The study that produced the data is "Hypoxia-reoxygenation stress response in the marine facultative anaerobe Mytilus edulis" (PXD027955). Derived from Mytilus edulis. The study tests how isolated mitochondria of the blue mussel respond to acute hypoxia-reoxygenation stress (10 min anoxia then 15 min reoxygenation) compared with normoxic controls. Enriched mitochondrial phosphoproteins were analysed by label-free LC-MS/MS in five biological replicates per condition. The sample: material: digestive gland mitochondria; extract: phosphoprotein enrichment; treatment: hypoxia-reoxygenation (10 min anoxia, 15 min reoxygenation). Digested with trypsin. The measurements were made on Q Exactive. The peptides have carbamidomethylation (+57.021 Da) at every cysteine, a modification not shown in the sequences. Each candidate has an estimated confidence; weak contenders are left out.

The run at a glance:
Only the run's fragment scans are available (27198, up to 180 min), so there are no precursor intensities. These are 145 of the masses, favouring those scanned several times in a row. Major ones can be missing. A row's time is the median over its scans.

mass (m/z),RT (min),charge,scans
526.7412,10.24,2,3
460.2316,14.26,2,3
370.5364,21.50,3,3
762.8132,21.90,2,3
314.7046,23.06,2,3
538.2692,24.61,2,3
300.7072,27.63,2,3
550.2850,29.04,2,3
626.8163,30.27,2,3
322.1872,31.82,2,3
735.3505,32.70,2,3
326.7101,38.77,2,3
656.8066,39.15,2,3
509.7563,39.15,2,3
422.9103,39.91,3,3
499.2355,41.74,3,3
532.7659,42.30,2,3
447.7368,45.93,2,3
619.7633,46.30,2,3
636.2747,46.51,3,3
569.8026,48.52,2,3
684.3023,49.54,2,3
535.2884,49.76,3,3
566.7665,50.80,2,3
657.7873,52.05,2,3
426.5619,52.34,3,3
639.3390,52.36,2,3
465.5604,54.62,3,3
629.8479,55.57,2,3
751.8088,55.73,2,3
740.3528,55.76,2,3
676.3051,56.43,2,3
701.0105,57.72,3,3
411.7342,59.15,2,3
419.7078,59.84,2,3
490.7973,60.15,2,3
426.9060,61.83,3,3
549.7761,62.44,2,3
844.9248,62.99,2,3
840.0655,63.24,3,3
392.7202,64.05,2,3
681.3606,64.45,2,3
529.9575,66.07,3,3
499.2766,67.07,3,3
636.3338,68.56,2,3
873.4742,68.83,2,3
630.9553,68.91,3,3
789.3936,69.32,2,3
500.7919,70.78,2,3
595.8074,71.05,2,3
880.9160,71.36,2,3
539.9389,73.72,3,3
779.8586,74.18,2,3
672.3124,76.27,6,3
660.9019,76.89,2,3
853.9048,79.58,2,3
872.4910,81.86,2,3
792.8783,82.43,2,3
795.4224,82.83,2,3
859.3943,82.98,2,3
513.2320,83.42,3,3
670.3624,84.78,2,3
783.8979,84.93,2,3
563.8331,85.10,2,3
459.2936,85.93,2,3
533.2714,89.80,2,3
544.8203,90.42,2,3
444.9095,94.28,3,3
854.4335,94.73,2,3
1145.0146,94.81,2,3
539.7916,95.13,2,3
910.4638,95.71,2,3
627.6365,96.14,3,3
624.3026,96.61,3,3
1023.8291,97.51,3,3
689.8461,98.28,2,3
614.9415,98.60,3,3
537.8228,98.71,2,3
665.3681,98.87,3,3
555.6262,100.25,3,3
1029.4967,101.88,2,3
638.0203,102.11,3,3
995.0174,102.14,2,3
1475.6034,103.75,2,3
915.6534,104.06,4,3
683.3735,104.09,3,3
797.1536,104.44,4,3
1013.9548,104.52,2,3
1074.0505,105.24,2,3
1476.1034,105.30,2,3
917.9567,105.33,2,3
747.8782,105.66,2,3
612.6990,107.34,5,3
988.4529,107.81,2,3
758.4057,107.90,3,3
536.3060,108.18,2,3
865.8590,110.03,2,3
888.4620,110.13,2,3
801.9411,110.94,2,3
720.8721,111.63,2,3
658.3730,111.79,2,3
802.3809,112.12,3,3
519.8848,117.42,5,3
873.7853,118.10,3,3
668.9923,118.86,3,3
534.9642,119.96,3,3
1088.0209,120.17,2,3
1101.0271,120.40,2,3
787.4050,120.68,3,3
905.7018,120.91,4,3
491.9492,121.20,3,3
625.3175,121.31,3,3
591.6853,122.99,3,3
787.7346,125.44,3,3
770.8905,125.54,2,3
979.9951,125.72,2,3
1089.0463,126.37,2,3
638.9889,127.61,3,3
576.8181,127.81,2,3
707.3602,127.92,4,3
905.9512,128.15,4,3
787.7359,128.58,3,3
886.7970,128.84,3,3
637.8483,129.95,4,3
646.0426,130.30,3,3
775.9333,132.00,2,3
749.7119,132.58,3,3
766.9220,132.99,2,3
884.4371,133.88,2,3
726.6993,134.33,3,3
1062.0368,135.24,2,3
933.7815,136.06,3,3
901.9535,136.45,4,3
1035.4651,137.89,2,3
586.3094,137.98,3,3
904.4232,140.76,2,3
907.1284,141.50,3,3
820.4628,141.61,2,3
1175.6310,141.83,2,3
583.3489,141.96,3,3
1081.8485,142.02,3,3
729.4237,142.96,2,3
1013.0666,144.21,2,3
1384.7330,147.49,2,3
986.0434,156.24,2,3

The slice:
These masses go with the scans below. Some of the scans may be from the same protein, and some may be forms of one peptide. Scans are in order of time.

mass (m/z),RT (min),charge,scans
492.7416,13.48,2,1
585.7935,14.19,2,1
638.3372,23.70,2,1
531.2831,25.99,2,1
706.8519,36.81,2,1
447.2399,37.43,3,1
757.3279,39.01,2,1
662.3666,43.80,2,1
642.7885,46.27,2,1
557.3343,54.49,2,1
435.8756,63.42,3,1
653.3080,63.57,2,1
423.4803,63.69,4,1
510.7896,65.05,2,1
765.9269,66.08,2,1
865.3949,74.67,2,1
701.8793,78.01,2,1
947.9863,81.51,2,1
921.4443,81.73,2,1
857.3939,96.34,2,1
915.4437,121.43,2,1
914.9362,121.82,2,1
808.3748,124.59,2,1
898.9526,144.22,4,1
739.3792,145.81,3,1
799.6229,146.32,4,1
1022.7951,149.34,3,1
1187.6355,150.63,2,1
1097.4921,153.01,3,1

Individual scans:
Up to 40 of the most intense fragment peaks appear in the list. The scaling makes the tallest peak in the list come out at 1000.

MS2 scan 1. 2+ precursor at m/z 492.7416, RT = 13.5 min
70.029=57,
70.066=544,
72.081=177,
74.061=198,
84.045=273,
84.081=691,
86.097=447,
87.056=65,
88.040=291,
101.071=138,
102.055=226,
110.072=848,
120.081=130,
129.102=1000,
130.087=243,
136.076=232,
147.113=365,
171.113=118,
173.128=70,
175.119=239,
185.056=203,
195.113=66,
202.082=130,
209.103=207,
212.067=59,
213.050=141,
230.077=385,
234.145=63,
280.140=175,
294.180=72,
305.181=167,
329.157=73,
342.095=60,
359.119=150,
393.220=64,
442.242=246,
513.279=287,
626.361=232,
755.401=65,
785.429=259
Top hit: DNELAHASK (prob. 99%)
Protein: FLNA (MEDL_20938, A0A8S3RF35)
Labelled peaks:
70.029=57 "none",
70.066=544 "none",
72.081=177 "none",
74.061=198 "none",
84.045=273 "imm E-H2O",
84.081=691 "imm K-NH3",
86.097=447 "imm L/I",
87.056=65 "imm N",
88.040=291 "a1+",
101.071=138 "none",
102.055=226 "imm E",
110.072=848 "imm H",
120.081=130 "none",
129.102=1000 "y1-H2O+",
130.087=243 "y1-NH3+",
136.076=232 "none",
147.113=365 "y1+",
171.113=118 "none",
173.128=70 "none",
175.119=239 "none",
185.056=203 "none",
195.113=66 "none",
202.082=130 "a2+",
209.103=207 "AH internal",
212.067=59 "b2-H2O+",
213.050=141 "b2-NH3+",
230.077=385 "b2+",
234.145=63 "y2+",
280.140=175 "AHA internal",
294.180=72 "none",
305.181=167 "y3+",
329.157=73 "none",
342.095=60 "b3-NH3+",
359.119=150 "b3+",
393.220=64 "none",
442.242=246 "y4+",
513.279=287 "y5+",
626.361=232 "y6+",
755.401=65 "y7+",
785.429=259 "none"

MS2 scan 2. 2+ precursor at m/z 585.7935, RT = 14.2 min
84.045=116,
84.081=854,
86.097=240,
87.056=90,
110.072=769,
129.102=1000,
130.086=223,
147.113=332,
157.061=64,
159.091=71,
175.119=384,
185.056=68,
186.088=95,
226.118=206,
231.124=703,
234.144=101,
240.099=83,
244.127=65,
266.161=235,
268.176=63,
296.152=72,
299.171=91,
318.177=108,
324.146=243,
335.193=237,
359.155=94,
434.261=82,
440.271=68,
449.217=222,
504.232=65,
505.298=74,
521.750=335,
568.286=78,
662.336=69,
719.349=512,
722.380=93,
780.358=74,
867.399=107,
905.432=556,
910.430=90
Top hit: KHWGGGVMGNK (prob. 99%)
Protein: 60S ribosomal protein L7a (MEDL_62980, A0A8S3V1V0)
Labelled peaks:
84.045=116 "none",
84.081=854 "imm K-NH3",
86.097=240 "none",
87.056=90 "imm N",
110.072=769 "imm H",
129.102=1000 "y1-H2O+",
130.086=223 "y1-NH3+",
147.113=332 "y1+",
157.061=64 "none",
159.091=71 "imm W",
175.119=384 "none",
185.056=68 "none",
186.088=95 "none",
226.118=206 "none",
231.124=703 "none",
234.144=101 "none",
240.099=83 "none",
244.127=65 "y2-NH3+",
266.161=235 "b2+",
268.176=63 "none",
296.152=72 "HW-CO internal",
299.171=91 "none",
318.177=108 "y3+",
324.146=243 "HW internal",
335.193=237 "none",
359.155=94 "none",
434.261=82 "none",
440.271=68 "none",
449.217=222 "y4+",
504.232=65 "b10-NH3++",
505.298=74 "none",
521.750=335 "y10++",
568.286=78 "none",
662.336=69 "y7+",
719.349=512 "y8+",
722.380=93 "b7+",
780.358=74 "none",
867.399=107 "none",
905.432=556 "y9+",
910.430=90 "b9+"

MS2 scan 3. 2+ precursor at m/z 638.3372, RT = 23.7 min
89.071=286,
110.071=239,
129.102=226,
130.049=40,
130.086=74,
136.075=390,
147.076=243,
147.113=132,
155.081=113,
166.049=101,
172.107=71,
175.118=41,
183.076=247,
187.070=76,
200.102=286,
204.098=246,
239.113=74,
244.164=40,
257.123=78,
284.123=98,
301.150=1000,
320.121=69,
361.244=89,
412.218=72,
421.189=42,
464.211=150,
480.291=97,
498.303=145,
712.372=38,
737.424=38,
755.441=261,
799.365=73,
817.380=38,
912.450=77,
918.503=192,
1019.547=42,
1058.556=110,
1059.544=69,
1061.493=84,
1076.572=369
Top hit: AQGTYGTVHTIK (prob. 99%)
Protein: Methyltransferase FkbM domain-containing protein (MEDL_57138, A0A8S3URS7)
Labelled peaks:
89.071=286 "none",
110.071=239 "imm H",
129.102=226 "y1-H2O+",
130.049=40 "none",
130.086=74 "y1-NH3+",
136.075=390 "imm Y",
147.076=243 "none",
147.113=132 "y1+",
155.081=113 "none",
166.049=101 "none",
172.107=71 "a2+",
175.118=41 "none",
183.076=247 "b2-NH3+",
187.070=76 "none",
200.102=286 "b2+",
204.098=246 "none",
239.113=74 "b3-H2O+",
244.164=40 "none",
257.123=78 "b3+",
284.123=98 "none",
301.150=1000 "none",
320.121=69 "none",
361.244=89 "y3+",
412.218=72 "none",
421.189=42 "none",
464.211=150 "none",
480.291=97 "y4-H2O+",
498.303=145 "y4+",
712.372=38 "none",
737.424=38 "y7-H2O+",
755.441=261 "y7+",
799.365=73 "none",
817.380=38 "none",
912.450=77 "none",
918.503=192 "y8+",
1019.547=42 "y9+",
1058.556=110 "y10-H2O+",
1059.544=69 "y10-NH3+",
1061.493=84 "none",
1076.572=369 "y10+"

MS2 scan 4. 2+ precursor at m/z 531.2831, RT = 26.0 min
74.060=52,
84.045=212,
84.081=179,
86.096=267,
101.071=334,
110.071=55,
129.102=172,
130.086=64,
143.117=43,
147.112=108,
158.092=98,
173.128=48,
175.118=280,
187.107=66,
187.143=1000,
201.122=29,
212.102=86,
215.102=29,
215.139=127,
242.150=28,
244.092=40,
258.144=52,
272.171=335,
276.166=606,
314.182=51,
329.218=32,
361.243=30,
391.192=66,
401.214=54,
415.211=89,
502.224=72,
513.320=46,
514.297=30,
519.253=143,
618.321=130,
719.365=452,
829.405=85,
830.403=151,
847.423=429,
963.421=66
Top hit: TLQTVQDTR (prob. 99%)
Protein: Methyltransferase FkbM domain-containing protein (MEDL_57138, A0A8S3URS7)
Labelled peaks:
74.060=52 "a1+",
84.045=212 "imm Q-NH3",
84.081=179 "none",
86.096=267 "imm L/I",
101.071=334 "imm Q",
110.071=55 "none",
129.102=172 "none",
130.086=64 "none",
143.117=43 "none",
147.112=108 "none",
158.092=98 "y1-NH3+",
173.128=48 "TV-CO internal",
175.118=280 "y1+",
187.107=66 "none",
187.143=1000 "a2+",
201.122=29 "TV internal",
212.102=86 "none",
215.102=29 "none",
215.139=127 "b2+",
242.150=28 "LQ internal",
244.092=40 "QD internal",
258.144=52 "none",
272.171=335 "none",
276.166=606 "y2+",
314.182=51 "none",
329.218=32 "none",
361.243=30 "none",
391.192=66 "y3+",
401.214=54 "none",
415.211=89 "y7-H2O++",
502.224=72 "y4-NH3+",
513.320=46 "none",
514.297=30 "none",
519.253=143 "y4+",
618.321=130 "y5+",
719.365=452 "y6+",
829.405=85 "none",
830.403=151 "y7-NH3+",
847.423=429 "y7+",
963.421=66 "none"

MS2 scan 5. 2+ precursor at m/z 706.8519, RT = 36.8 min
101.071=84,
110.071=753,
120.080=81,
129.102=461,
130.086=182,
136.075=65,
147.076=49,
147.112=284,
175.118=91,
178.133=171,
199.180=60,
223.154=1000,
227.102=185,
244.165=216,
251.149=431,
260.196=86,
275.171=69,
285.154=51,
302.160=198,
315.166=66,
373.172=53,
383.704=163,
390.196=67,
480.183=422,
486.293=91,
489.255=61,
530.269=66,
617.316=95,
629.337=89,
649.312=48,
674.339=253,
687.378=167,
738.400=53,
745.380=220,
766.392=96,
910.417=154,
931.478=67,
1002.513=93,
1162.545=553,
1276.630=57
Top hit: HICASVAGGGLQDK (prob. 99%)
Protein: Methyltransferase FkbM domain-containing protein (MEDL_57138, A0A8S3URS7)
Labelled peaks:
101.071=84 "imm Q",
110.071=753 "imm H",
120.080=81 "none",
129.102=461 "y1-H2O+",
130.086=182 "y1-NH3+",
136.075=65 "none",
147.076=49 "none",
147.112=284 "y1+",
175.118=91 "none",
178.133=171 "none",
199.180=60 "none",
223.154=1000 "a2+",
227.102=185 "none",
244.165=216 "none",
251.149=431 "b2+",
260.196=86 "none",
275.171=69 "none",
285.154=51 "VAGG internal",
302.160=198 "none",
315.166=66 "SVAG internal",
373.172=53 "y3-NH3+",
383.704=163 "none",
390.196=67 "y3+",
480.183=422 "none",
486.293=91 "none",
489.255=61 "none",
530.269=66 "none",
617.316=95 "y6+",
629.337=89 "none",
649.312=48 "none",
674.339=253 "y7+",
687.378=167 "none",
738.400=53 "none",
745.380=220 "y8+",
766.392=96 "none",
910.417=154 "b10+",
931.478=67 "y10+",
1002.513=93 "y11+",
1162.545=553 "y12+",
1276.630=57 "none"

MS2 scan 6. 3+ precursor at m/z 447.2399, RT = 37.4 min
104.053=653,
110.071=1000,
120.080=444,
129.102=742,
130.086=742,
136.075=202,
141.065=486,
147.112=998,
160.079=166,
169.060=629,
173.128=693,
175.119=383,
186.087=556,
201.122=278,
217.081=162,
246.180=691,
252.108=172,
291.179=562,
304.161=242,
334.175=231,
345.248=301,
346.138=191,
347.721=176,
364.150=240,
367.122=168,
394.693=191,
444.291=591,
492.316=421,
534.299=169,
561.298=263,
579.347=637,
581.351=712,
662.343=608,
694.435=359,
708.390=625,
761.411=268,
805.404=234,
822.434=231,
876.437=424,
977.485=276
Top hit: HNFIPHSLSSAK as its M+2 isotope (prob. 30%)
Protein: Methyltransferase FkbM domain-containing protein (MEDL_57138, A0A8S3URS7), if the peptide is right
Labelled peaks:
104.053=653 "none",
110.071=1000 "imm H",
120.080=444 "imm F",
129.102=742 "y1-H2O+",
130.086=742 "y1-NH3+",
136.075=202 "none",
141.065=486 "none",
147.112=998 "y1+",
160.079=166 "none",
169.060=629 "none",
173.128=693 "none",
175.119=383 "none",
186.087=556 "none",
201.122=278 "y2-NH3+",
217.081=162 "none",
246.180=691 "none",
252.108=172 "b2+",
291.179=562 "none",
304.161=242 "none",
334.175=231 "none",
345.248=301 "none",
346.138=191 "none",
347.721=176 "none",
364.150=240 "none",
367.122=168 "none",
394.693=191 "none",
444.291=591 "none",
492.316=421 "none",
534.299=169 "none",
561.298=263 "none",
579.347=637 "none",
581.351=712 "none",
662.343=608 "none",
694.435=359 "none",
708.390=625 "none",
761.411=268 "none",
805.404=234 "none",
822.434=231 "none",
876.437=424 "none",
977.485=276 "none"

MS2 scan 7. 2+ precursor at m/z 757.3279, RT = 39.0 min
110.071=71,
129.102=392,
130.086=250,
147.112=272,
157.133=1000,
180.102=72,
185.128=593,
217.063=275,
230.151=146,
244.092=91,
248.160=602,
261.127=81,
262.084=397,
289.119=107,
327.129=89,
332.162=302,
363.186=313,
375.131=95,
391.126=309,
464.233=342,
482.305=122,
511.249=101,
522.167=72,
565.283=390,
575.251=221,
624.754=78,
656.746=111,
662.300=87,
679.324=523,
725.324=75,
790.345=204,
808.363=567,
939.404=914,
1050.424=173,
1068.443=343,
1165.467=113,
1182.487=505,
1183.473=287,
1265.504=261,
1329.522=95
Top hit: AIM[Oxidation]NEMENTTDTK (prob. 75%)
Labelled peaks:
110.071=71 "none",
129.102=392 "y1-H2O+",
130.086=250 "y1-NH3+",
147.112=272 "y1+",
157.133=1000 "a2+",
180.102=72 "none",
185.128=593 "b2+",
217.063=275 "none",
230.151=146 "y2-H2O+",
244.092=91 "NE internal",
248.160=602 "y2+",
261.127=81 "IM[Oxidation] internal",
262.084=397 "M[Oxidation]N internal",
289.119=107 "none",
327.129=89 "none",
332.162=302 "b3+",
363.186=313 "y3+",
375.131=95 "NEM internal",
391.126=309 "M[Oxidation]NE internal",
464.233=342 "y4+",
482.305=122 "none",
511.249=101 "b5-CH4SO+",
522.167=72 "M[Oxidation]NEM internal",
565.283=390 "y5+",
575.251=221 "b5+",
624.754=78 "none",
656.746=111 "y11-NH3++",
662.300=87 "y6-NH3+",
679.324=523 "y6+",
725.324=75 "prec-CH4SO++",
790.345=204 "none",
808.363=567 "y7+",
939.404=914 "y8+",
1050.424=173 "b9+",
1068.443=343 "y9+",
1165.467=113 "y10-NH3+",
1182.487=505 "y10+",
1183.473=287 "none",
1265.504=261 "none",
1329.522=95 "y11+"

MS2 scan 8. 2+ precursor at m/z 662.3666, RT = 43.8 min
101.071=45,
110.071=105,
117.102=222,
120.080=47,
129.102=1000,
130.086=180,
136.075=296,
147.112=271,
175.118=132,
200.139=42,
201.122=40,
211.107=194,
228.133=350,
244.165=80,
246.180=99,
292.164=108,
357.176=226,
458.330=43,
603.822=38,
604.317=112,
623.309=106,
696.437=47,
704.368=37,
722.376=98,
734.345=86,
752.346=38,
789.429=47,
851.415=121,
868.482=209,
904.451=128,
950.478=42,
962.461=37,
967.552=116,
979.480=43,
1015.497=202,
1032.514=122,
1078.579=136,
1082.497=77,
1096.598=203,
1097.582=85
Top hit: VQEVGDHTLVVK (prob. 99%)
Protein: FLNA (MEDL_20938, A0A8S3RF35)
Labelled peaks:
101.071=45 "imm Q",
110.071=105 "imm H",
117.102=222 "none",
120.080=47 "none",
129.102=1000 "y1-H2O+",
130.086=180 "y1-NH3+",
136.075=296 "none",
147.112=271 "y1+",
175.118=132 "none",
200.139=42 "a2+",
201.122=40 "none",
211.107=194 "b2-NH3+",
228.133=350 "b2+",
244.165=80 "none",
246.180=99 "y2+",
292.164=108 "none",
357.176=226 "b3+",
458.330=43 "y4+",
603.822=38 "y11-H2O++",
604.317=112 "y11-NH3++",
623.309=106 "none",
696.437=47 "y6+",
704.368=37 "none",
722.376=98 "none",
734.345=86 "none",
752.346=38 "none",
789.429=47 "none",
851.415=121 "none",
868.482=209 "y8+",
904.451=128 "none",
950.478=42 "none",
962.461=37 "b9-NH3+",
967.552=116 "y9+",
979.480=43 "b9+",
1015.497=202 "none",
1032.514=122 "none",
1078.579=136 "y10-H2O+",
1082.497=77 "none",
1096.598=203 "y10+",
1097.582=85 "none"

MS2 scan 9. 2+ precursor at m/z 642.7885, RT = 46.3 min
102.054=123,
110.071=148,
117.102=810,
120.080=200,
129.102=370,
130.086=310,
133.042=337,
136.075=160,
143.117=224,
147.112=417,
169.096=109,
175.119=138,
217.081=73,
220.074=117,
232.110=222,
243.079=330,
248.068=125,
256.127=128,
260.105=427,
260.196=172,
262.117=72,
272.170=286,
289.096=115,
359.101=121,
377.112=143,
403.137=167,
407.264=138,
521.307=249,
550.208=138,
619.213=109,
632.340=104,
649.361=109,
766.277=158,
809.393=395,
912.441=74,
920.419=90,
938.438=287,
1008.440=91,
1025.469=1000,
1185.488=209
Top hit: VCSECQNFIK (prob. 99%)
Protein: Methyltransferase FkbM domain-containing protein (MEDL_57138, A0A8S3URS7)
Labelled peaks:
102.054=123 "imm E",
110.071=148 "none",
117.102=810 "none",
120.080=200 "imm F",
129.102=370 "y1-H2O+",
130.086=310 "y1-NH3+",
133.042=337 "imm C(cam)",
136.075=160 "none",
143.117=224 "none",
147.112=417 "y1+",
169.096=109 "none",
175.119=138 "none",
217.081=73 "SE internal",
220.074=117 "CS-CO internal",
232.110=222 "a2+",
243.079=330 "none",
248.068=125 "CS internal",
256.127=128 "none",
260.105=427 "b2+",
260.196=172 "y2+",
262.117=72 "NF internal",
272.170=286 "none",
289.096=115 "CQ internal",
359.101=121 "CSE-H2O internal",
377.112=143 "CSE internal",
403.137=167 "CQN internal",
407.264=138 "y3+",
521.307=249 "y4+",
550.208=138 "CQNF internal",
619.213=109 "none",
632.340=104 "y5-NH3+",
649.361=109 "y5+",
766.277=158 "none",
809.393=395 "y6+",
912.441=74 "none",
920.419=90 "y7-H2O+",
938.438=287 "y7+",
1008.440=91 "y8-NH3+",
1025.469=1000 "y8+",
1185.488=209 "y9+"

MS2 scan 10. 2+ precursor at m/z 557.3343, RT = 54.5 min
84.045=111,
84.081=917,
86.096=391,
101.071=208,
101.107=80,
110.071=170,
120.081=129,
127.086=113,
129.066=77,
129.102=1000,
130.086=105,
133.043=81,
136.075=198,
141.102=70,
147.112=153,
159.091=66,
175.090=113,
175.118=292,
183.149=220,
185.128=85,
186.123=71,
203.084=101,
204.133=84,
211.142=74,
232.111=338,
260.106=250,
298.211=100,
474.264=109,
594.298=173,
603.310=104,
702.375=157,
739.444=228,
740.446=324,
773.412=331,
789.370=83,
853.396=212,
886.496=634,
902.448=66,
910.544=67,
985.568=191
Top hit: KVLAVEALDR (prob. 99%)
Protein: Methyltransferase FkbM domain-containing protein (MEDL_57138, A0A8S3URS7)
Labelled peaks:
84.045=111 "imm E-H2O",
84.081=917 "imm K-NH3",
86.096=391 "imm L/I",
101.071=208 "none",
101.107=80 "a1+",
110.071=170 "none",
120.081=129 "none",
127.086=113 "none",
129.066=77 "none",
129.102=1000 "none",
130.086=105 "none",
133.043=81 "none",
136.075=198 "none",
141.102=70 "none",
147.112=153 "none",
159.091=66 "none",
175.090=113 "none",
175.118=292 "y1+",
183.149=220 "none",
185.128=85 "none",
186.123=71 "none",
203.084=101 "none",
204.133=84 "none",
211.142=74 "b2-NH3+",
232.111=338 "none",
260.106=250 "none",
298.211=100 "none",
474.264=109 "y4+",
594.298=173 "none",
603.310=104 "y5+",
702.375=157 "y6+",
739.444=228 "none",
740.446=324 "none",
773.412=331 "y7+",
789.370=83 "none",
853.396=212 "none",
886.496=634 "y8+",
902.448=66 "none",
910.544=67 "none",
985.568=191 "y9+"

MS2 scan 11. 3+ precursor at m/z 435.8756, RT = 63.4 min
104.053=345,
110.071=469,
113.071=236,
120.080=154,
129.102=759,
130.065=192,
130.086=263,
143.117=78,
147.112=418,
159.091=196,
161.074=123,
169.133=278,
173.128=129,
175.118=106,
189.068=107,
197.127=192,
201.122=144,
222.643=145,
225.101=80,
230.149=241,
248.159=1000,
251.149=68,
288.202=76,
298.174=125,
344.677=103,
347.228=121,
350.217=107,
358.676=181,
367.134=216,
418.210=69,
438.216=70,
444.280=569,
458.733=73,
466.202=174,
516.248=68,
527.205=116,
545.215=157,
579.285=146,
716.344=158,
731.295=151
Top hit: DGDKEWMPVTK (prob. 99%)
Protein: Small ribosomal subunit protein uS5 (MEDL_48894, A0A8S3TRQ2)
Labelled peaks:
104.053=345 "imm M",
110.071=469 "none",
113.071=236 "none",
120.080=154 "none",
129.102=759 "y1-H2O+",
130.065=192 "none",
130.086=263 "y1-NH3+",
143.117=78 "none",
147.112=418 "y1+",
159.091=196 "imm W",
161.074=123 "none",
169.133=278 "PV-CO internal",
173.128=129 "VT-CO internal",
175.118=106 "none",
189.068=107 "none",
197.127=192 "PV internal",
201.122=144 "VT internal",
222.643=145 "y4++",
225.101=80 "none",
230.149=241 "y2-H2O+",
248.159=1000 "y2+",
251.149=68 "none",
288.202=76 "none",
298.174=125 "PVT internal",
344.677=103 "none",
347.228=121 "y3+",
350.217=107 "none",
358.676=181 "none",
367.134=216 "none",
418.210=69 "none",
438.216=70 "none",
444.280=569 "y4+",
458.733=73 "none",
466.202=174 "none",
516.248=68 "none",
527.205=116 "b5-H2O+",
545.215=157 "b5+",
579.285=146 "none",
716.344=158 "none",
731.295=151 "b6+"

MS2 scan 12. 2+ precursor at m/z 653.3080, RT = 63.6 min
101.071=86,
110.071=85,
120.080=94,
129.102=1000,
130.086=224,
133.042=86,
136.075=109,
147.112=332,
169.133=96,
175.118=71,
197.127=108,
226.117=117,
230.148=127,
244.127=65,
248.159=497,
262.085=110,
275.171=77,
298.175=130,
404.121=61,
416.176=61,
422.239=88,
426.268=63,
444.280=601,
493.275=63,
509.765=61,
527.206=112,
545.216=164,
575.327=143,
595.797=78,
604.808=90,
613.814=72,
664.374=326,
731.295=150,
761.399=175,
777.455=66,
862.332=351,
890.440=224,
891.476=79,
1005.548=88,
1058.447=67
Same neutral mass as scan 11, at another charge and at about the same time. Shared peaks include that scan's b5+, b6+, y1+, y2+ and y4+.
Top hit: DGDKEWMPVTK (prob. 99%)
Protein: Small ribosomal subunit protein uS5 (MEDL_48894, A0A8S3TRQ2)
Labelled peaks:
101.071=86 "none",
110.071=85 "none",
120.080=94 "none",
129.102=1000 "y1-H2O+",
130.086=224 "y1-NH3+",
133.042=86 "none",
136.075=109 "none",
147.112=332 "y1+",
169.133=96 "PV-CO internal",
175.118=71 "none",
197.127=108 "PV internal",
226.117=117 "none",
230.148=127 "y2-H2O+",
244.127=65 "DK internal",
248.159=497 "y2+",
262.085=110 "none",
275.171=77 "none",
298.175=130 "PVT internal",
404.121=61 "none",
416.176=61 "b4+",
422.239=88 "none",
426.268=63 "y4-H2O+",
444.280=601 "y4+",
493.275=63 "none",
509.765=61 "y8++",
527.206=112 "b5-H2O+",
545.216=164 "b5+",
575.327=143 "y5+",
595.797=78 "y10++",
604.808=90 "none",
613.814=72 "none",
664.374=326 "none",
731.295=150 "b6+",
761.399=175 "y6+",
777.455=66 "none",
862.332=351 "b7+",
890.440=224 "y7+",
891.476=79 "none",
1005.548=88 "none",
1058.447=67 "b9+"
Probably co-isolated: CENM[Oxidation]MMAFGAK, 2+, precursor 653.26. Ions: y3+ 275.171, b3+ 404.121, y4+ 422.239, y5+ 493.275

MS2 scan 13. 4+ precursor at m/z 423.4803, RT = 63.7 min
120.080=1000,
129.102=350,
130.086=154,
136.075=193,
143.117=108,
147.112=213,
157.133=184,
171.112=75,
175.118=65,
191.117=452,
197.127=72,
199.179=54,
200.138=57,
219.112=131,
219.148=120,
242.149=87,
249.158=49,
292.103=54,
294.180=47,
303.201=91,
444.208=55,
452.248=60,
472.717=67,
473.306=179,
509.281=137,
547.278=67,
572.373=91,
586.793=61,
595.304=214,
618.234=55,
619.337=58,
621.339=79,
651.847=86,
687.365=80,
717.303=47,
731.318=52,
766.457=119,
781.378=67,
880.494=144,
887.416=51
Top hit: AFVAIGDHNGHVGLGVK (prob. 99%)
Protein: Small ribosomal subunit protein uS5 (MEDL_48894, A0A8S3TRQ2)
Labelled peaks:
120.080=1000 "imm F",
129.102=350 "y1-H2O+",
130.086=154 "y1-NH3+",
136.075=193 "none",
143.117=108 "VA-CO internal",
147.112=213 "y1+",
157.133=184 "none",
171.112=75 "VA internal",
175.118=65 "none",
191.117=452 "a2+",
197.127=72 "none",
199.179=54 "none",
200.138=57 "none",
219.112=131 "b2+",
219.148=120 "none",
242.149=87 "AIG internal",
249.158=49 "none",
292.103=54 "none",
294.180=47 "none",
303.201=91 "y3+",
444.208=55 "none",
452.248=60 "none",
472.717=67 "none",
473.306=179 "y5+",
509.281=137 "y10++",
547.278=67 "none",
572.373=91 "y6+",
586.793=61 "y12-NH3++",
595.304=214 "y12++",
618.234=55 "none",
619.337=58 "none",
621.339=79 "none",
651.847=86 "y13++",
687.365=80 "y14++",
717.303=47 "none",
731.318=52 "none",
766.457=119 "y8+",
781.378=67 "none",
880.494=144 "y9+",
887.416=51 "none"

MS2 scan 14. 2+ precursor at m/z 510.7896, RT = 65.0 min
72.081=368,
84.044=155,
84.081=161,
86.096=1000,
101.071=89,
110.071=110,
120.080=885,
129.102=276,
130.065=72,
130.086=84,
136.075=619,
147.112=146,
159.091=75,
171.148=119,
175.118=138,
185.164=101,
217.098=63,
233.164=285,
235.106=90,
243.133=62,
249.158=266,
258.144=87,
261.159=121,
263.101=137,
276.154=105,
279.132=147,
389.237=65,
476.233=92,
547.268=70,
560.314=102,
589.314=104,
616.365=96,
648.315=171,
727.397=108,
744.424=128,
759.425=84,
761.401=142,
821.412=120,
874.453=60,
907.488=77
Top hit: LYQNLLEK (prob. 99%)
Protein: Uncharacterized protein (MEDL_9947, A0A8S3QMV5)
Labelled peaks:
72.081=368 "none",
84.044=155 "imm E-H2O",
84.081=161 "imm K-NH3",
86.096=1000 "imm L/I",
101.071=89 "imm Q",
110.071=110 "none",
120.080=885 "none",
129.102=276 "y1-H2O+",
130.065=72 "none",
130.086=84 "y1-NH3+",
136.075=619 "imm Y",
147.112=146 "y1+",
159.091=75 "none",
171.148=119 "none",
175.118=138 "none",
185.164=101 "none",
217.098=63 "none",
233.164=285 "none",
235.106=90 "none",
243.133=62 "none",
249.158=266 "a2+",
258.144=87 "y2-H2O+",
261.159=121 "none",
263.101=137 "none",
276.154=105 "y2+",
279.132=147 "none",
389.237=65 "y3+",
476.233=92 "none",
547.268=70 "none",
560.314=102 "none",
589.314=104 "none",
616.365=96 "y5+",
648.315=171 "none",
727.397=108 "y6-NH3+",
744.424=128 "y6+",
759.425=84 "none",
761.401=142 "none",
821.412=120 "none",
874.453=60 "b7+",
907.488=77 "y7+"
Probably co-isolated: FLITAAEEK, 2+, precursor 511.28. Ions: b2+ 261.159, y4+ 476.233, y5+ 547.268, y6+ 648.315, y7+ 761.401

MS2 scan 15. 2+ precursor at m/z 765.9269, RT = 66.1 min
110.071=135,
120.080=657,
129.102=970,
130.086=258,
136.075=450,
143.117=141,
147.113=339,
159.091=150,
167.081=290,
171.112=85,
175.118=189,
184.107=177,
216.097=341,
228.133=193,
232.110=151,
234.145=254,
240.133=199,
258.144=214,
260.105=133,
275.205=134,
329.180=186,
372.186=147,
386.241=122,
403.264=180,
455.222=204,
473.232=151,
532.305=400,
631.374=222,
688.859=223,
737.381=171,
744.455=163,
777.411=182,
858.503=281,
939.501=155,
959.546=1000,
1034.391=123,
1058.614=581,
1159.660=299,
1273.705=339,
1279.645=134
Top hit: SGINTVTNLVEQKK (prob. 99%)
Protein: 60S ribosomal protein L7a (MEDL_62980, A0A8S3V1V0)
Labelled peaks:
110.071=135 "none",
120.080=657 "none",
129.102=970 "y1-H2O+",
130.086=258 "y1-NH3+",
136.075=450 "none",
143.117=141 "GI-CO internal",
147.113=339 "y1+",
159.091=150 "none",
167.081=290 "none",
171.112=85 "GI internal",
175.118=189 "none",
184.107=177 "none",
216.097=341 "NT internal",
228.133=193 "IN internal",
232.110=151 "none",
234.145=254 "none",
240.133=199 "b3-H2O+",
258.144=214 "b3+",
260.105=133 "none",
275.205=134 "y2+",
329.180=186 "INT internal",
372.186=147 "b4+",
386.241=122 "y3-NH3+",
403.264=180 "y3+",
455.222=204 "b5-H2O+",
473.232=151 "b5+",
532.305=400 "y4+",
631.374=222 "y5+",
688.859=223 "none",
737.381=171 "none",
744.455=163 "y6+",
777.411=182 "none",
858.503=281 "y7+",
939.501=155 "none",
959.546=1000 "y8+",
1034.391=123 "none",
1058.614=581 "y9+",
1159.660=299 "y10+",
1273.705=339 "y11+",
1279.645=134 "none"

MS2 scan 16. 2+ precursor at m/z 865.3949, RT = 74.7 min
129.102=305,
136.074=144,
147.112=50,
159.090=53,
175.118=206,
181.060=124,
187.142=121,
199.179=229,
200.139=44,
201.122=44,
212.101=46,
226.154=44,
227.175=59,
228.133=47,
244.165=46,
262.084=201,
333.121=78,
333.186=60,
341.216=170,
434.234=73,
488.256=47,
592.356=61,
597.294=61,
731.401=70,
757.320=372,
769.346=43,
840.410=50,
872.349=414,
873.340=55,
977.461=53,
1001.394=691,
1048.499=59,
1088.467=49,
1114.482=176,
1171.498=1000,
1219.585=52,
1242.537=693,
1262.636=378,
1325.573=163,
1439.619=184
Top hit: LLNM[Oxidation]AGIEDCYTSAR (prob. 99%)
Protein: Small ribosomal subunit protein uS5 (MEDL_48894, A0A8S3TRQ2)
Labelled peaks:
129.102=305 "none",
136.074=144 "imm Y",
147.112=50 "none",
159.090=53 "none",
175.118=206 "y1+",
181.060=124 "none",
187.142=121 "none",
199.179=229 "a2+",
200.139=44 "LN-CO internal",
201.122=44 "none",
212.101=46 "none",
226.154=44 "none",
227.175=59 "b2+",
228.133=47 "LN internal",
244.165=46 "none",
262.084=201 "NM[Oxidation] internal",
333.121=78 "NM[Oxidation]A internal",
333.186=60 "y3+",
341.216=170 "b3+",
434.234=73 "y4+",
488.256=47 "b4+",
592.356=61 "none",
597.294=61 "y5+",
731.401=70 "none",
757.320=372 "y6+",
769.346=43 "none",
840.410=50 "none",
872.349=414 "y7+",
873.340=55 "none",
977.461=53 "none",
1001.394=691 "y8+",
1048.499=59 "none",
1088.467=49 "none",
1114.482=176 "y9+",
1171.498=1000 "y10+",
1219.585=52 "none",
1242.537=693 "y11+",
1262.636=378 "none",
1325.573=163 "y12-CH4SO+",
1439.619=184 "y13-CH4SO+"

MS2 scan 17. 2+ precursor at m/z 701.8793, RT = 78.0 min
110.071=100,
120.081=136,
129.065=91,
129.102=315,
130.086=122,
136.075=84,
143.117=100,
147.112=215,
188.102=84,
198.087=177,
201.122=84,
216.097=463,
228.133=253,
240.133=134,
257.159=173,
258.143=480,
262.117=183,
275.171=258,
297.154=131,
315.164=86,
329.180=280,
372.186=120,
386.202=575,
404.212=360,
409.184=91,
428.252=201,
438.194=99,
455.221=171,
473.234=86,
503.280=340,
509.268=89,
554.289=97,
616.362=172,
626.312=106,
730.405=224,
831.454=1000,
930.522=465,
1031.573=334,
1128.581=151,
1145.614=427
Relative to scan 15, this peptide measures about 128.10 Da lighter. Shared peaks include that scan's b3+, b4+, b5+ and y1+. Shifted by that mass: that scan's y3+ to 275.171 (y2+ here), y4+ to 404.212 (y3+ here), y5+ to 503.280 (y4+ here), y6+ to 616.362 (y5+ here), y7+ to 730.405 (y6+ here).
Top hit: SGINTVTNLVEQK (prob. 99%)
Protein: 60S ribosomal protein L7a (MEDL_62980, A0A8S3V1V0)
Labelled peaks:
110.071=100 "none",
120.081=136 "none",
129.065=91 "none",
129.102=315 "y1-H2O+",
130.086=122 "y1-NH3+",
136.075=84 "none",
143.117=100 "none",
147.112=215 "y1+",
188.102=84 "NT-CO internal",
198.087=177 "NT-H2O internal",
201.122=84 "TV internal",
216.097=463 "NT internal",
228.133=253 "IN internal",
240.133=134 "b3-H2O+",
257.159=173 "y2-H2O+",
258.143=480 "b3+",
262.117=183 "none",
275.171=258 "y2+",
297.154=131 "NTV-H2O internal",
315.164=86 "NTV internal",
329.180=280 "INT internal",
372.186=120 "b4+",
386.202=575 "y3-H2O+",
404.212=360 "y3+",
409.184=91 "none",
428.252=201 "INTV internal",
438.194=99 "none",
455.221=171 "b5-H2O+",
473.234=86 "b5+",
503.280=340 "y4+",
509.268=89 "none",
554.289=97 "b6-H2O+",
616.362=172 "y5+",
626.312=106 "none",
730.405=224 "y6+",
831.454=1000 "y7+",
930.522=465 "y8+",
1031.573=334 "y9+",
1128.581=151 "b11+",
1145.614=427 "y10+"

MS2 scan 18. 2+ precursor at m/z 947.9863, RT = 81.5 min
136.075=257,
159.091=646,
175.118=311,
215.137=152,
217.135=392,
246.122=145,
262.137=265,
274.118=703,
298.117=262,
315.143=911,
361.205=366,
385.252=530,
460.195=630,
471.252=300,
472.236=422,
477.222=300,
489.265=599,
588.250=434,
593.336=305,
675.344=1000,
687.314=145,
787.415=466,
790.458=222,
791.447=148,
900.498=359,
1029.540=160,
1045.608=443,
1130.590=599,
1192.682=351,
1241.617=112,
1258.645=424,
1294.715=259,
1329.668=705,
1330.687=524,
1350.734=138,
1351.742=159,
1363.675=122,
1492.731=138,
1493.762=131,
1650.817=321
Top hit: MIGTYAQTELGHGTFIR (prob. 90%)
Protein: Acyl-coenzyme A oxidase (MEDL_63927, A0A8S3V3H2)
Labelled peaks:
136.075=257 "imm Y",
159.091=646 "none",
175.118=311 "y1+",
215.137=152 "none",
217.135=392 "a2+",
246.122=145 "none",
262.137=265 "none",
274.118=703 "none",
298.117=262 "none",
315.143=911 "none",
361.205=366 "none",
385.252=530 "none",
460.195=630 "none",
471.252=300 "none",
472.236=422 "QTEL internal",
477.222=300 "none",
489.265=599 "none",
588.250=434 "none",
593.336=305 "y5+",
675.344=1000 "none",
687.314=145 "none",
787.415=466 "y7+",
790.458=222 "none",
791.447=148 "none",
900.498=359 "y8+",
1029.540=160 "y9+",
1045.608=443 "none",
1130.590=599 "y10+",
1192.682=351 "none",
1241.617=112 "y11-NH3+",
1258.645=424 "y11+",
1294.715=259 "none",
1329.668=705 "none",
1330.687=524 "none",
1350.734=138 "none",
1351.742=159 "none",
1363.675=122 "none",
1492.731=138 "y13+",
1493.762=131 "none",
1650.817=321 "y15+"

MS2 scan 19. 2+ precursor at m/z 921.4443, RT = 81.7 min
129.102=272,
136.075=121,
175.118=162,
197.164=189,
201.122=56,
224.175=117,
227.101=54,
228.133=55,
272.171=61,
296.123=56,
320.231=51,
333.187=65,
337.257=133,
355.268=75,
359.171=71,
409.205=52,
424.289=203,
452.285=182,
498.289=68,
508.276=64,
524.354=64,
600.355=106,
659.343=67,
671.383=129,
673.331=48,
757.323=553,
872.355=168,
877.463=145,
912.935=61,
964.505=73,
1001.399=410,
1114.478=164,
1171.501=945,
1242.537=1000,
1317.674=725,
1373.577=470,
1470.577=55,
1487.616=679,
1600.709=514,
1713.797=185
Against scan 16, the neutral mass is about 112.10 Da heavier. Shared peaks include scan 16's y1+, y3+, y6+, y7+, y8+, y9+, y10+ and y11+. Shifted by that mass: that scan's b4+ to 600.355 (b5+ here).
Top hit: KLLNMAGIEDCYTSAR (prob. 99%)
Protein: Small ribosomal subunit protein uS5 (MEDL_48894, A0A8S3TRQ2)
Labelled peaks:
129.102=272 "none",
136.075=121 "imm Y",
175.118=162 "y1+",
197.164=189 "none",
201.122=56 "none",
224.175=117 "b2-H2O+",
227.101=54 "none",
228.133=55 "LN internal",
272.171=61 "none",
296.123=56 "none",
320.231=51 "none",
333.187=65 "y3+",
337.257=133 "b3-H2O+",
355.268=75 "b3+",
359.171=71 "LNM internal",
409.205=52 "none",
424.289=203 "none",
452.285=182 "b4-NH3+",
498.289=68 "none",
508.276=64 "none",
524.354=64 "none",
600.355=106 "b5+",
659.343=67 "none",
671.383=129 "b6+",
673.331=48 "none",
757.323=553 "y6+",
872.355=168 "y7+",
877.463=145 "none",
912.935=61 "prec-NH3++",
964.505=73 "none",
1001.399=410 "y8+",
1114.478=164 "y9+",
1171.501=945 "y10+",
1242.537=1000 "y11+",
1317.674=725 "none",
1373.577=470 "y12+",
1470.577=55 "y13-NH3+",
1487.616=679 "y13+",
1600.709=514 "y14+",
1713.797=185 "y15+"

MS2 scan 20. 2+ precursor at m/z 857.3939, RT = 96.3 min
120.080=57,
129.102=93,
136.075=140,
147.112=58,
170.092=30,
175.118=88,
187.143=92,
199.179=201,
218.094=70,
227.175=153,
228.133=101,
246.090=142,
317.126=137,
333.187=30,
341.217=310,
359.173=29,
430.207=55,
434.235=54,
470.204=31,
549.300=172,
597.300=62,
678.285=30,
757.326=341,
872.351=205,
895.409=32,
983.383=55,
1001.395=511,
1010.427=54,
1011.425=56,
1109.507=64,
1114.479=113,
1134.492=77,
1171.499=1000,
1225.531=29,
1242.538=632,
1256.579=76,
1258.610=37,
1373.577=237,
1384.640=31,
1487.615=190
Against scan 16, the neutral mass is about 16.00 Da lighter. Recurring here: that scan's y4+, y5+, y6+, y7+, y8+, y9+, y10+ and y11+.
Top hit: LLNMAGIEDCYTSAR (prob. 90%)
Protein: Small ribosomal subunit protein uS5 (MEDL_48894, A0A8S3TRQ2)
Labelled peaks:
120.080=57 "none",
129.102=93 "none",
136.075=140 "imm Y",
147.112=58 "none",
170.092=30 "none",
175.118=88 "y1+",
187.143=92 "none",
199.179=201 "a2+",
218.094=70 "NM-CO internal",
227.175=153 "b2+",
228.133=101 "LN internal",
246.090=142 "NM internal",
317.126=137 "NMA internal",
333.187=30 "y3+",
341.217=310 "b3+",
359.173=29 "LNM internal",
430.207=55 "LNMA internal",
434.235=54 "y4+",
470.204=31 "none",
549.300=172 "none",
597.300=62 "y5+",
678.285=30 "y12-H2O++",
757.326=341 "y6+",
872.351=205 "y7+",
895.409=32 "none",
983.383=55 "y8-H2O+",
1001.395=511 "y8+",
1010.427=54 "none",
1011.425=56 "none",
1109.507=64 "none",
1114.479=113 "y9+",
1134.492=77 "none",
1171.499=1000 "y10+",
1225.531=29 "none",
1242.538=632 "y11+",
1256.579=76 "none",
1258.610=37 "none",
1373.577=237 "y12+",
1384.640=31 "none",
1487.615=190 "y13+"

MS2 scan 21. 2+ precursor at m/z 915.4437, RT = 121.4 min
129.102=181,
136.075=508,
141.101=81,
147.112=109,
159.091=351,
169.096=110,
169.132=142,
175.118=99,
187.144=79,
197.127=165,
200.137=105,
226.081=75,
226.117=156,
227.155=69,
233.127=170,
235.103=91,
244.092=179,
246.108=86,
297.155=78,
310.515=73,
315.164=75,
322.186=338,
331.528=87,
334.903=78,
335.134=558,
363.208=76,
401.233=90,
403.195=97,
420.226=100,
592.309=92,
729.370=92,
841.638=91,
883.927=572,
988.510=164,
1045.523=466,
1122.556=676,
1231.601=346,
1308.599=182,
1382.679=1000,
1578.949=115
Top hit: ENPAWWGGEPIWSTAK as its M+1 isotope (prob. 90%)
Protein: ENPP1_3 (MEDL_11298, A0A8S3QI48)
Labelled peaks:
129.102=181 "y1-H2O+",
136.075=508 "none",
141.101=81 "none",
147.112=109 "y1+",
159.091=351 "imm W",
169.096=110 "none",
169.132=142 "none",
175.118=99 "none",
187.144=79 "none",
197.127=165 "none",
200.137=105 "y2-H2O+",
226.081=75 "b2-H2O+",
226.117=156 "none",
227.155=69 "none",
233.127=170 "none",
235.103=91 "none",
244.092=179 "b2+",
246.108=86 "none",
297.155=78 "none",
310.515=73 "none",
315.164=75 "none",
322.186=338 "none",
331.528=87 "none",
334.903=78 "none",
335.134=558 "none",
363.208=76 "none",
401.233=90 "none",
403.195=97 "none",
420.226=100 "none",
592.309=92 "y5+",
729.370=92 "none",
841.638=91 "none",
883.927=572 "none",
988.510=164 "y9+",
1045.523=466 "y10+",
1122.556=676 "none",
1231.601=346 "y11+",
1308.599=182 "none",
1382.679=1000 "none",
1578.949=115 "none"

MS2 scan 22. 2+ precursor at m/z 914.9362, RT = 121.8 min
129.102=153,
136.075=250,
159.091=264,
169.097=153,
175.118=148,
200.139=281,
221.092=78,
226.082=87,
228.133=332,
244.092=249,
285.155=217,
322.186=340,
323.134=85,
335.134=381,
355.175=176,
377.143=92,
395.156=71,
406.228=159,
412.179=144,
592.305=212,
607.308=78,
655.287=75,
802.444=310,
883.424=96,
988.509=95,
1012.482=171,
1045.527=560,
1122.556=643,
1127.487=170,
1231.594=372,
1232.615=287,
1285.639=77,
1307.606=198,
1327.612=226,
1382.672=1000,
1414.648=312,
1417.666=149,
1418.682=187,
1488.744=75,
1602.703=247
Top hit: ENPAWWGGEPIWSTAK (prob. 99%)
Protein: ENPP1_3 (MEDL_11298, A0A8S3QI48)
Labelled peaks:
129.102=153 "y1-H2O+",
136.075=250 "none",
159.091=264 "imm W",
169.097=153 "none",
175.118=148 "none",
200.139=281 "y2-H2O+",
221.092=78 "none",
226.082=87 "b2-H2O+",
228.133=332 "none",
244.092=249 "b2+",
285.155=217 "none",
322.186=340 "none",
323.134=85 "b3-H2O+",
335.134=381 "none",
355.175=176 "PAW internal",
377.143=92 "none",
395.156=71 "b4-NH3+",
406.228=159 "y4+",
412.179=144 "b4+",
592.305=212 "y5+",
607.308=78 "y11-H2O++",
655.287=75 "none",
802.444=310 "y7+",
883.424=96 "none",
988.509=95 "y9+",
1012.482=171 "none",
1045.527=560 "y10+",
1122.556=643 "none",
1127.487=170 "none",
1231.594=372 "y11+",
1232.615=287 "none",
1285.639=77 "none",
1307.606=198 "none",
1327.612=226 "none",
1382.672=1000 "none",
1414.648=312 "none",
1417.666=149 "y12+",
1418.682=187 "none",
1488.744=75 "y13+",
1602.703=247 "none"

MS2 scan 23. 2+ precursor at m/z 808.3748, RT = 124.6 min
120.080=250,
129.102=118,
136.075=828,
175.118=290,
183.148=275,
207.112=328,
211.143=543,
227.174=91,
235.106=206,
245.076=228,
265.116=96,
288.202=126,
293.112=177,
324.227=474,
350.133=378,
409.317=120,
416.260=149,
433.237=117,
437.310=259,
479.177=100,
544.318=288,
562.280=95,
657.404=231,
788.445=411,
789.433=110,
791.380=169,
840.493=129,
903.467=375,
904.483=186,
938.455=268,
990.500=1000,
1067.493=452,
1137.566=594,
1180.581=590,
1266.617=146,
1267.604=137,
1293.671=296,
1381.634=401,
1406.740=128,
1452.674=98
Top hit: YADEFSDMIQQLR (prob. 99%)
Protein: BAK (MEDL_66489, A0A8S3VCB8)
Labelled peaks:
120.080=250 "imm F",
129.102=118 "none",
136.075=828 "imm Y",
175.118=290 "y1+",
183.148=275 "none",
207.112=328 "a2+",
211.143=543 "none",
227.174=91 "none",
235.106=206 "b2+",
245.076=228 "DE internal",
265.116=96 "none",
288.202=126 "y2+",
293.112=177 "none",
324.227=474 "none",
350.133=378 "b3+",
409.317=120 "none",
416.260=149 "y3+",
433.237=117 "none",
437.310=259 "none",
479.177=100 "b4+",
544.318=288 "y4+",
562.280=95 "none",
657.404=231 "y5+",
788.445=411 "y6+",
789.433=110 "none",
791.380=169 "none",
840.493=129 "none",
903.467=375 "y7+",
904.483=186 "none",
938.455=268 "none",
990.500=1000 "y8+",
1067.493=452 "none",
1137.566=594 "y9+",
1180.581=590 "none",
1266.617=146 "y10+",
1267.604=137 "none",
1293.671=296 "none",
1381.634=401 "y11+",
1406.740=128 "none",
1452.674=98 "y12+"
Probably co-isolated: LPLIIEFTQESAQK, 2+, precursor 808.95. Ions: b2+ 211.143, b3+ 324.227, y4+ 433.237, b4+ 437.310, y5+ 562.280, y8+ 938.455, y9+ 1067.493, y10+ 1180.581, y11+ 1293.671, y12+ 1406.740

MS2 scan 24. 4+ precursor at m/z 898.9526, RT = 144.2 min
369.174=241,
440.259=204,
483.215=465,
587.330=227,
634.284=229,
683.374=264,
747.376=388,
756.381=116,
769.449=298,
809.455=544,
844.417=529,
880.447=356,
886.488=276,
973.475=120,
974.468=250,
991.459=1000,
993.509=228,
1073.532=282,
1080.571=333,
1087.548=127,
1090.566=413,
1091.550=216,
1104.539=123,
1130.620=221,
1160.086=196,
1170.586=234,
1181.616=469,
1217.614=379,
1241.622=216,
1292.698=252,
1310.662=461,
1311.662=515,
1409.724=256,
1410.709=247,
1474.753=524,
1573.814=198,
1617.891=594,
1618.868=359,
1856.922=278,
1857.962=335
Top hit: TPYGNTPIFVYPAAQDPWVSGILISSGHFEAEK as its M+1 isotope (prob. 85%); alternatively TPYGNTPIFVYPAAQ[Deamidated]DPWVSGILISSGHFEAEK (prob. 5%)
Either deamidation, or the instrument picked a heavier isotope.
Protein: Methyltransferase FkbM domain-containing protein (MEDL_57138, A0A8S3URS7)
Labelled peaks, assuming the first:
369.174=241 "none",
440.259=204 "none",
483.215=465 "none",
587.330=227 "none",
634.284=229 "b6+",
683.374=264 "none",
747.376=388 "none",
756.381=116 "none",
769.449=298 "none",
809.455=544 "none",
844.417=529 "b8+",
880.447=356 "y16++",
886.488=276 "none",
973.475=120 "b9-H2O+",
974.468=250 "b9-NH3+",
991.459=1000 "y9+",
993.509=228 "none",
1073.532=282 "b10-NH3+",
1080.571=333 "none",
1087.548=127 "none",
1090.566=413 "b10+",
1091.550=216 "none",
1104.539=123 "y10+",
1130.620=221 "none",
1160.086=196 "none",
1170.586=234 "none",
1181.616=469 "none",
1217.614=379 "y11+",
1241.622=216 "none",
1292.698=252 "none",
1310.662=461 "none",
1311.662=515 "none",
1409.724=256 "none",
1410.709=247 "none",
1474.753=524 "y14+",
1573.814=198 "y15+",
1617.891=594 "none",
1618.868=359 "none",
1856.922=278 "y17+",
1857.962=335 "none"

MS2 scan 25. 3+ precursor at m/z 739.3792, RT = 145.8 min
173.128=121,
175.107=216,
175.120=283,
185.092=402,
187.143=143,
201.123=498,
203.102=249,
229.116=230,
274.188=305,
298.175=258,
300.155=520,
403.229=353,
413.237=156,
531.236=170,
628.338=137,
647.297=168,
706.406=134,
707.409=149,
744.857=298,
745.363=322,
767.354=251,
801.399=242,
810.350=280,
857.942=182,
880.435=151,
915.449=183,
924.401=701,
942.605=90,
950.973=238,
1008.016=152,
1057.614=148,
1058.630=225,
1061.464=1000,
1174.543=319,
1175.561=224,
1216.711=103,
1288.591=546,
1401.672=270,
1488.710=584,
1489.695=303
Top hit: not identified

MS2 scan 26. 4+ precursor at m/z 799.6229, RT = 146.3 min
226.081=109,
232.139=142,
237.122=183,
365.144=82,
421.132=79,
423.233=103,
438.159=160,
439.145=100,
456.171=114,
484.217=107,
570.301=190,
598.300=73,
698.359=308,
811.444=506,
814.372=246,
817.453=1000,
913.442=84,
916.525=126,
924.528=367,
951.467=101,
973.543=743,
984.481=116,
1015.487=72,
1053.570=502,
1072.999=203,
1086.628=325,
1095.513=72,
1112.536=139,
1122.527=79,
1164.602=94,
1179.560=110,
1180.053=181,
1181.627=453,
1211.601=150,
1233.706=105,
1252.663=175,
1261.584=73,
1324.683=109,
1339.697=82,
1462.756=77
Top hit: ENETVTYNVDEFYEHLVQAVSECYKK as its M+1 isotope (prob. 80%); alternatively ENETVTYN[Deamidated]VDEFYEHLVQAVSECYKK (prob. 10%)
Either deamidation, or the instrument picked a heavier isotope.
Protein: HSac2 domain-containing protein (MEDL_62383, A0A8S3V2Y4)
Labelled peaks, assuming the first:
226.081=109 "b2-H2O+",
232.139=142 "none",
237.122=183 "none",
365.144=82 "none",
421.132=79 "none",
423.233=103 "none",
438.159=160 "none",
439.145=100 "none",
456.171=114 "b4-H2O+",
484.217=107 "none",
570.301=190 "none",
598.300=73 "y4+",
698.359=308 "none",
811.444=506 "none",
814.372=246 "y6+",
817.453=1000 "none",
913.442=84 "y7+",
916.525=126 "none",
924.528=367 "none",
951.467=101 "none",
973.543=743 "none",
984.481=116 "y8+",
1015.487=72 "y16++",
1053.570=502 "none",
1072.999=203 "y17++",
1086.628=325 "none",
1095.513=72 "y9-NH3+",
1112.536=139 "y9+",
1122.527=79 "y18++",
1164.602=94 "none",
1179.560=110 "y19++",
1180.053=181 "y19++ 13C",
1181.627=453 "none",
1211.601=150 "y10+",
1233.706=105 "none",
1252.663=175 "none",
1261.584=73 "none",
1324.683=109 "y11+",
1339.697=82 "none",
1462.756=77 "none"

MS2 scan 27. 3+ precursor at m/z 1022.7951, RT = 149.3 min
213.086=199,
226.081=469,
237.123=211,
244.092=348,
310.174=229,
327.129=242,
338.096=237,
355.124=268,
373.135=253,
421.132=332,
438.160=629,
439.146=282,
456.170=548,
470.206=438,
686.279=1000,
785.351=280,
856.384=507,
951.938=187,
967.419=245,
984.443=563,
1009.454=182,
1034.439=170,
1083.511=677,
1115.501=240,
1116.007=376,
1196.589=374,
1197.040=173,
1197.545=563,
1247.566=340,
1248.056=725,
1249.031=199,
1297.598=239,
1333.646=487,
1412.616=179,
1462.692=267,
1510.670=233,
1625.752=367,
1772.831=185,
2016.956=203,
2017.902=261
Top hit: ENETVTYNVDEFYEHLVQAVSECYK (prob. 99%)
Protein: HSac2 domain-containing protein (MEDL_62383, A0A8S3V2Y4)
Labelled peaks:
213.086=199 "none",
226.081=469 "b2-H2O+",
237.123=211 "none",
244.092=348 "b2+",
310.174=229 "y2+",
327.129=242 "none",
338.096=237 "none",
355.124=268 "b3-H2O+",
373.135=253 "b3+",
421.132=332 "none",
438.160=629 "none",
439.146=282 "none",
456.170=548 "b4-H2O+",
470.206=438 "y3+",
686.279=1000 "y5+",
785.351=280 "y6+",
856.384=507 "y7+",
951.938=187 "none",
967.419=245 "y8-NH3+",
984.443=563 "y8+",
1009.454=182 "none",
1034.439=170 "none",
1083.511=677 "y9+",
1115.501=240 "y18++",
1116.007=376 "y18++ 13C",
1196.589=374 "y10+",
1197.040=173 "y19++",
1197.545=563 "none",
1247.566=340 "y20++",
1248.056=725 "none",
1249.031=199 "none",
1297.598=239 "none",
1333.646=487 "y11+",
1412.616=179 "none",
1462.692=267 "y12+",
1510.670=233 "none",
1625.752=367 "y13+",
1772.831=185 "y14+",
2016.956=203 "none",
2017.902=261 "none"

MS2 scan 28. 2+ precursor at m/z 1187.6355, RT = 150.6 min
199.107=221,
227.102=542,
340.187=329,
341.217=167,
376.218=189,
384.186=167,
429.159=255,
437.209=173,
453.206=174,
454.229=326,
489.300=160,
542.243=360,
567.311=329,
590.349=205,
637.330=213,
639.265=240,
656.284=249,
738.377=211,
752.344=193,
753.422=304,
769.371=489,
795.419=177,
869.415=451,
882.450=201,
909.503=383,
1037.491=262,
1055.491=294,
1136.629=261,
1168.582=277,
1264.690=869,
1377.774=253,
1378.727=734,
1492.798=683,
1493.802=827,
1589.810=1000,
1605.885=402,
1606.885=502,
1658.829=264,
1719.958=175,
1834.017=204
Top hit: SDPELNLIDIGANIGVYTLSAAK (prob. 90%)
Protein: Methyltransferase FkbM domain-containing protein (MEDL_57138, A0A8S3URS7)
Labelled peaks:
199.107=221 "PE-CO internal",
227.102=542 "PE internal",
340.187=329 "PEL internal",
341.217=167 "LNL internal",
376.218=189 "y4+",
384.186=167 "none",
429.159=255 "b4+",
437.209=173 "none",
453.206=174 "none",
454.229=326 "PELN internal",
489.300=160 "y5+",
542.243=360 "b5+",
567.311=329 "PELNL internal",
590.349=205 "y6+",
637.330=213 "none",
639.265=240 "b6-NH3+",
656.284=249 "b6+",
738.377=211 "none",
752.344=193 "b7-NH3+",
753.422=304 "y7+",
769.371=489 "b7+",
795.419=177 "none",
869.415=451 "none",
882.450=201 "b8+",
909.503=383 "y9+",
1037.491=262 "none",
1055.491=294 "none",
1136.629=261 "y11+",
1168.582=277 "none",
1264.690=869 "y13+",
1377.774=253 "y14+",
1378.727=734 "none",
1492.798=683 "y15+",
1493.802=827 "y15+ 13C",
1589.810=1000 "none",
1605.885=402 "y16+",
1606.885=502 "y16+ 13C",
1658.829=264 "none",
1719.958=175 "none",
1834.017=204 "none"

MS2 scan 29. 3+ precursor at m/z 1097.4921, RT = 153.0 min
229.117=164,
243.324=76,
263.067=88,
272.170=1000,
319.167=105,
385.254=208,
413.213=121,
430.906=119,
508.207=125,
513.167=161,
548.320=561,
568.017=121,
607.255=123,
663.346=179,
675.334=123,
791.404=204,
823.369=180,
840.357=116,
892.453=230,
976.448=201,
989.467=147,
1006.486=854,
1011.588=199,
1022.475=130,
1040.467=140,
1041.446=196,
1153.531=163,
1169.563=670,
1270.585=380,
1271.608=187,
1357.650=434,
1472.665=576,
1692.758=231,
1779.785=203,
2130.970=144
Top hit: unassigned

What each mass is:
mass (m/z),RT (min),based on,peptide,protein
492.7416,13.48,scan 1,DNELAHASK,FLNA (A0A8S3RF35)
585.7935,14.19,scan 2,KHWGGGVMGNK,60S ribosomal protein L7a (A0A8S3V1V0)
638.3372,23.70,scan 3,AQGTYGTVHTIK,Methyltransferase FkbM domain-containing protein (A0A8S3URS7)
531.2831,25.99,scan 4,TLQTVQDTR,Methyltransferase FkbM domain-containing protein (A0A8S3URS7)
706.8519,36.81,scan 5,HICASVAGGGLQDK,Methyltransferase FkbM domain-containing protein (A0A8S3URS7)
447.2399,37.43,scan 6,HNFIPHSLSSAK as its M+2 isotope (only a guess),"Methyltransferase FkbM domain-containing protein (A0A8S3URS7), if the peptide is right"
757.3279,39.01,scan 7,AIM[Oxidation]NEMENTTDTK (uncertain),-
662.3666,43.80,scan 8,VQEVGDHTLVVK,FLNA (A0A8S3RF35)
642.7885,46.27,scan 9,VCSECQNFIK,Methyltransferase FkbM domain-containing protein (A0A8S3URS7)
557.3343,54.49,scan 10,KVLAVEALDR,Methyltransferase FkbM domain-containing protein (A0A8S3URS7)
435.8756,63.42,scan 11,DGDKEWMPVTK,Small ribosomal subunit protein uS5 (A0A8S3TRQ2)
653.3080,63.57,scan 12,DGDKEWMPVTK,Small ribosomal subunit protein uS5 (A0A8S3TRQ2)
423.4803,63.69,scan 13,AFVAIGDHNGHVGLGVK,Small ribosomal subunit protein uS5 (A0A8S3TRQ2)
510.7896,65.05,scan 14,LYQNLLEK,Uncharacterized protein (A0A8S3QMV5)
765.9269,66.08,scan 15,SGINTVTNLVEQKK,60S ribosomal protein L7a (A0A8S3V1V0)
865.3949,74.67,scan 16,LLNM[Oxidation]AGIEDCYTSAR,Small ribosomal subunit protein uS5 (A0A8S3TRQ2)
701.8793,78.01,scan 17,SGINTVTNLVEQK,60S ribosomal protein L7a (A0A8S3V1V0)
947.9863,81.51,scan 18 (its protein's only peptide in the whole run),MIGTYAQTELGHGTFIR,Acyl-coenzyme A oxidase (A0A8S3V3H2) (rests on one peptide)
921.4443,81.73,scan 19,KLLNMAGIEDCYTSAR,Small ribosomal subunit protein uS5 (A0A8S3TRQ2)
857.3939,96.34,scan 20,LLNMAGIEDCYTSAR,Small ribosomal subunit protein uS5 (A0A8S3TRQ2)
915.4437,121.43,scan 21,ENPAWWGGEPIWSTAK as its M+1 isotope,ENPP1_3 (A0A8S3QI48)
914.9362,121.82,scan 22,ENPAWWGGEPIWSTAK,ENPP1_3 (A0A8S3QI48)
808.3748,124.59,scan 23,YADEFSDMIQQLR,BAK (A0A8S3VCB8)
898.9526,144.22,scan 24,TPYGNTPIFVYPAAQDPWVSGILISSGHFEAEK as its M+1 isotope,Methyltransferase FkbM domain-containing protein (A0A8S3URS7)
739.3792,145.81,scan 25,unknown,-
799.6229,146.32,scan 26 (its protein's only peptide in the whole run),ENETVTYNVDEFYEHLVQAVSECYKK as its M+1 isotope (uncertain),HSac2 domain-containing protein (A0A8S3V2Y4) (rests on one peptide)
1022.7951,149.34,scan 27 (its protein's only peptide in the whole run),ENETVTYNVDEFYEHLVQAVSECYK,HSac2 domain-containing protein (A0A8S3V2Y4) (rests on one peptide)
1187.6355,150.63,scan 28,SDPELNLIDIGANIGVYTLSAAK,Methyltransferase FkbM domain-containing protein (A0A8S3URS7)
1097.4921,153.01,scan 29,unknown,-

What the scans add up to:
- Scans 1 and 8: 2 peptides of FLNA (MEDL_20938, A0A8S3RF35). These scans cover residues 196-204 and 770-781 of its 797 residues.
- Scans 2, 15 and 17: 3 peptides of 60S ribosomal protein L7a (MEDL_62980, A0A8S3V1V0). These scans cover residues 138-151 and 235-245 of its 266 residues.
- Scans 3, 4, 5, 9, 10, 24 and 28: 7 peptides of Methyltransferase FkbM domain-containing protein (MEDL_57138, A0A8S3URS7). These scans cover residues 28-36, 75-84, 89-121, 131-153, 157-166, 170-183 and 227-238 of its 338 residues. Scan 6 may belong here too.
- Scans 11, 12, 13, 16, 19 and 20: 4 peptides of Small ribosomal subunit protein uS5 (MEDL_48894, A0A8S3TRQ2). These scans cover residues 52-62, 123-139 and 209-224 of its 240 residues.
- Scans 26 and 27: 2 peptides of HSac2 domain-containing protein (MEDL_62383, A0A8S3V2Y4). These scans cover residues 232-257 of its 300 residues.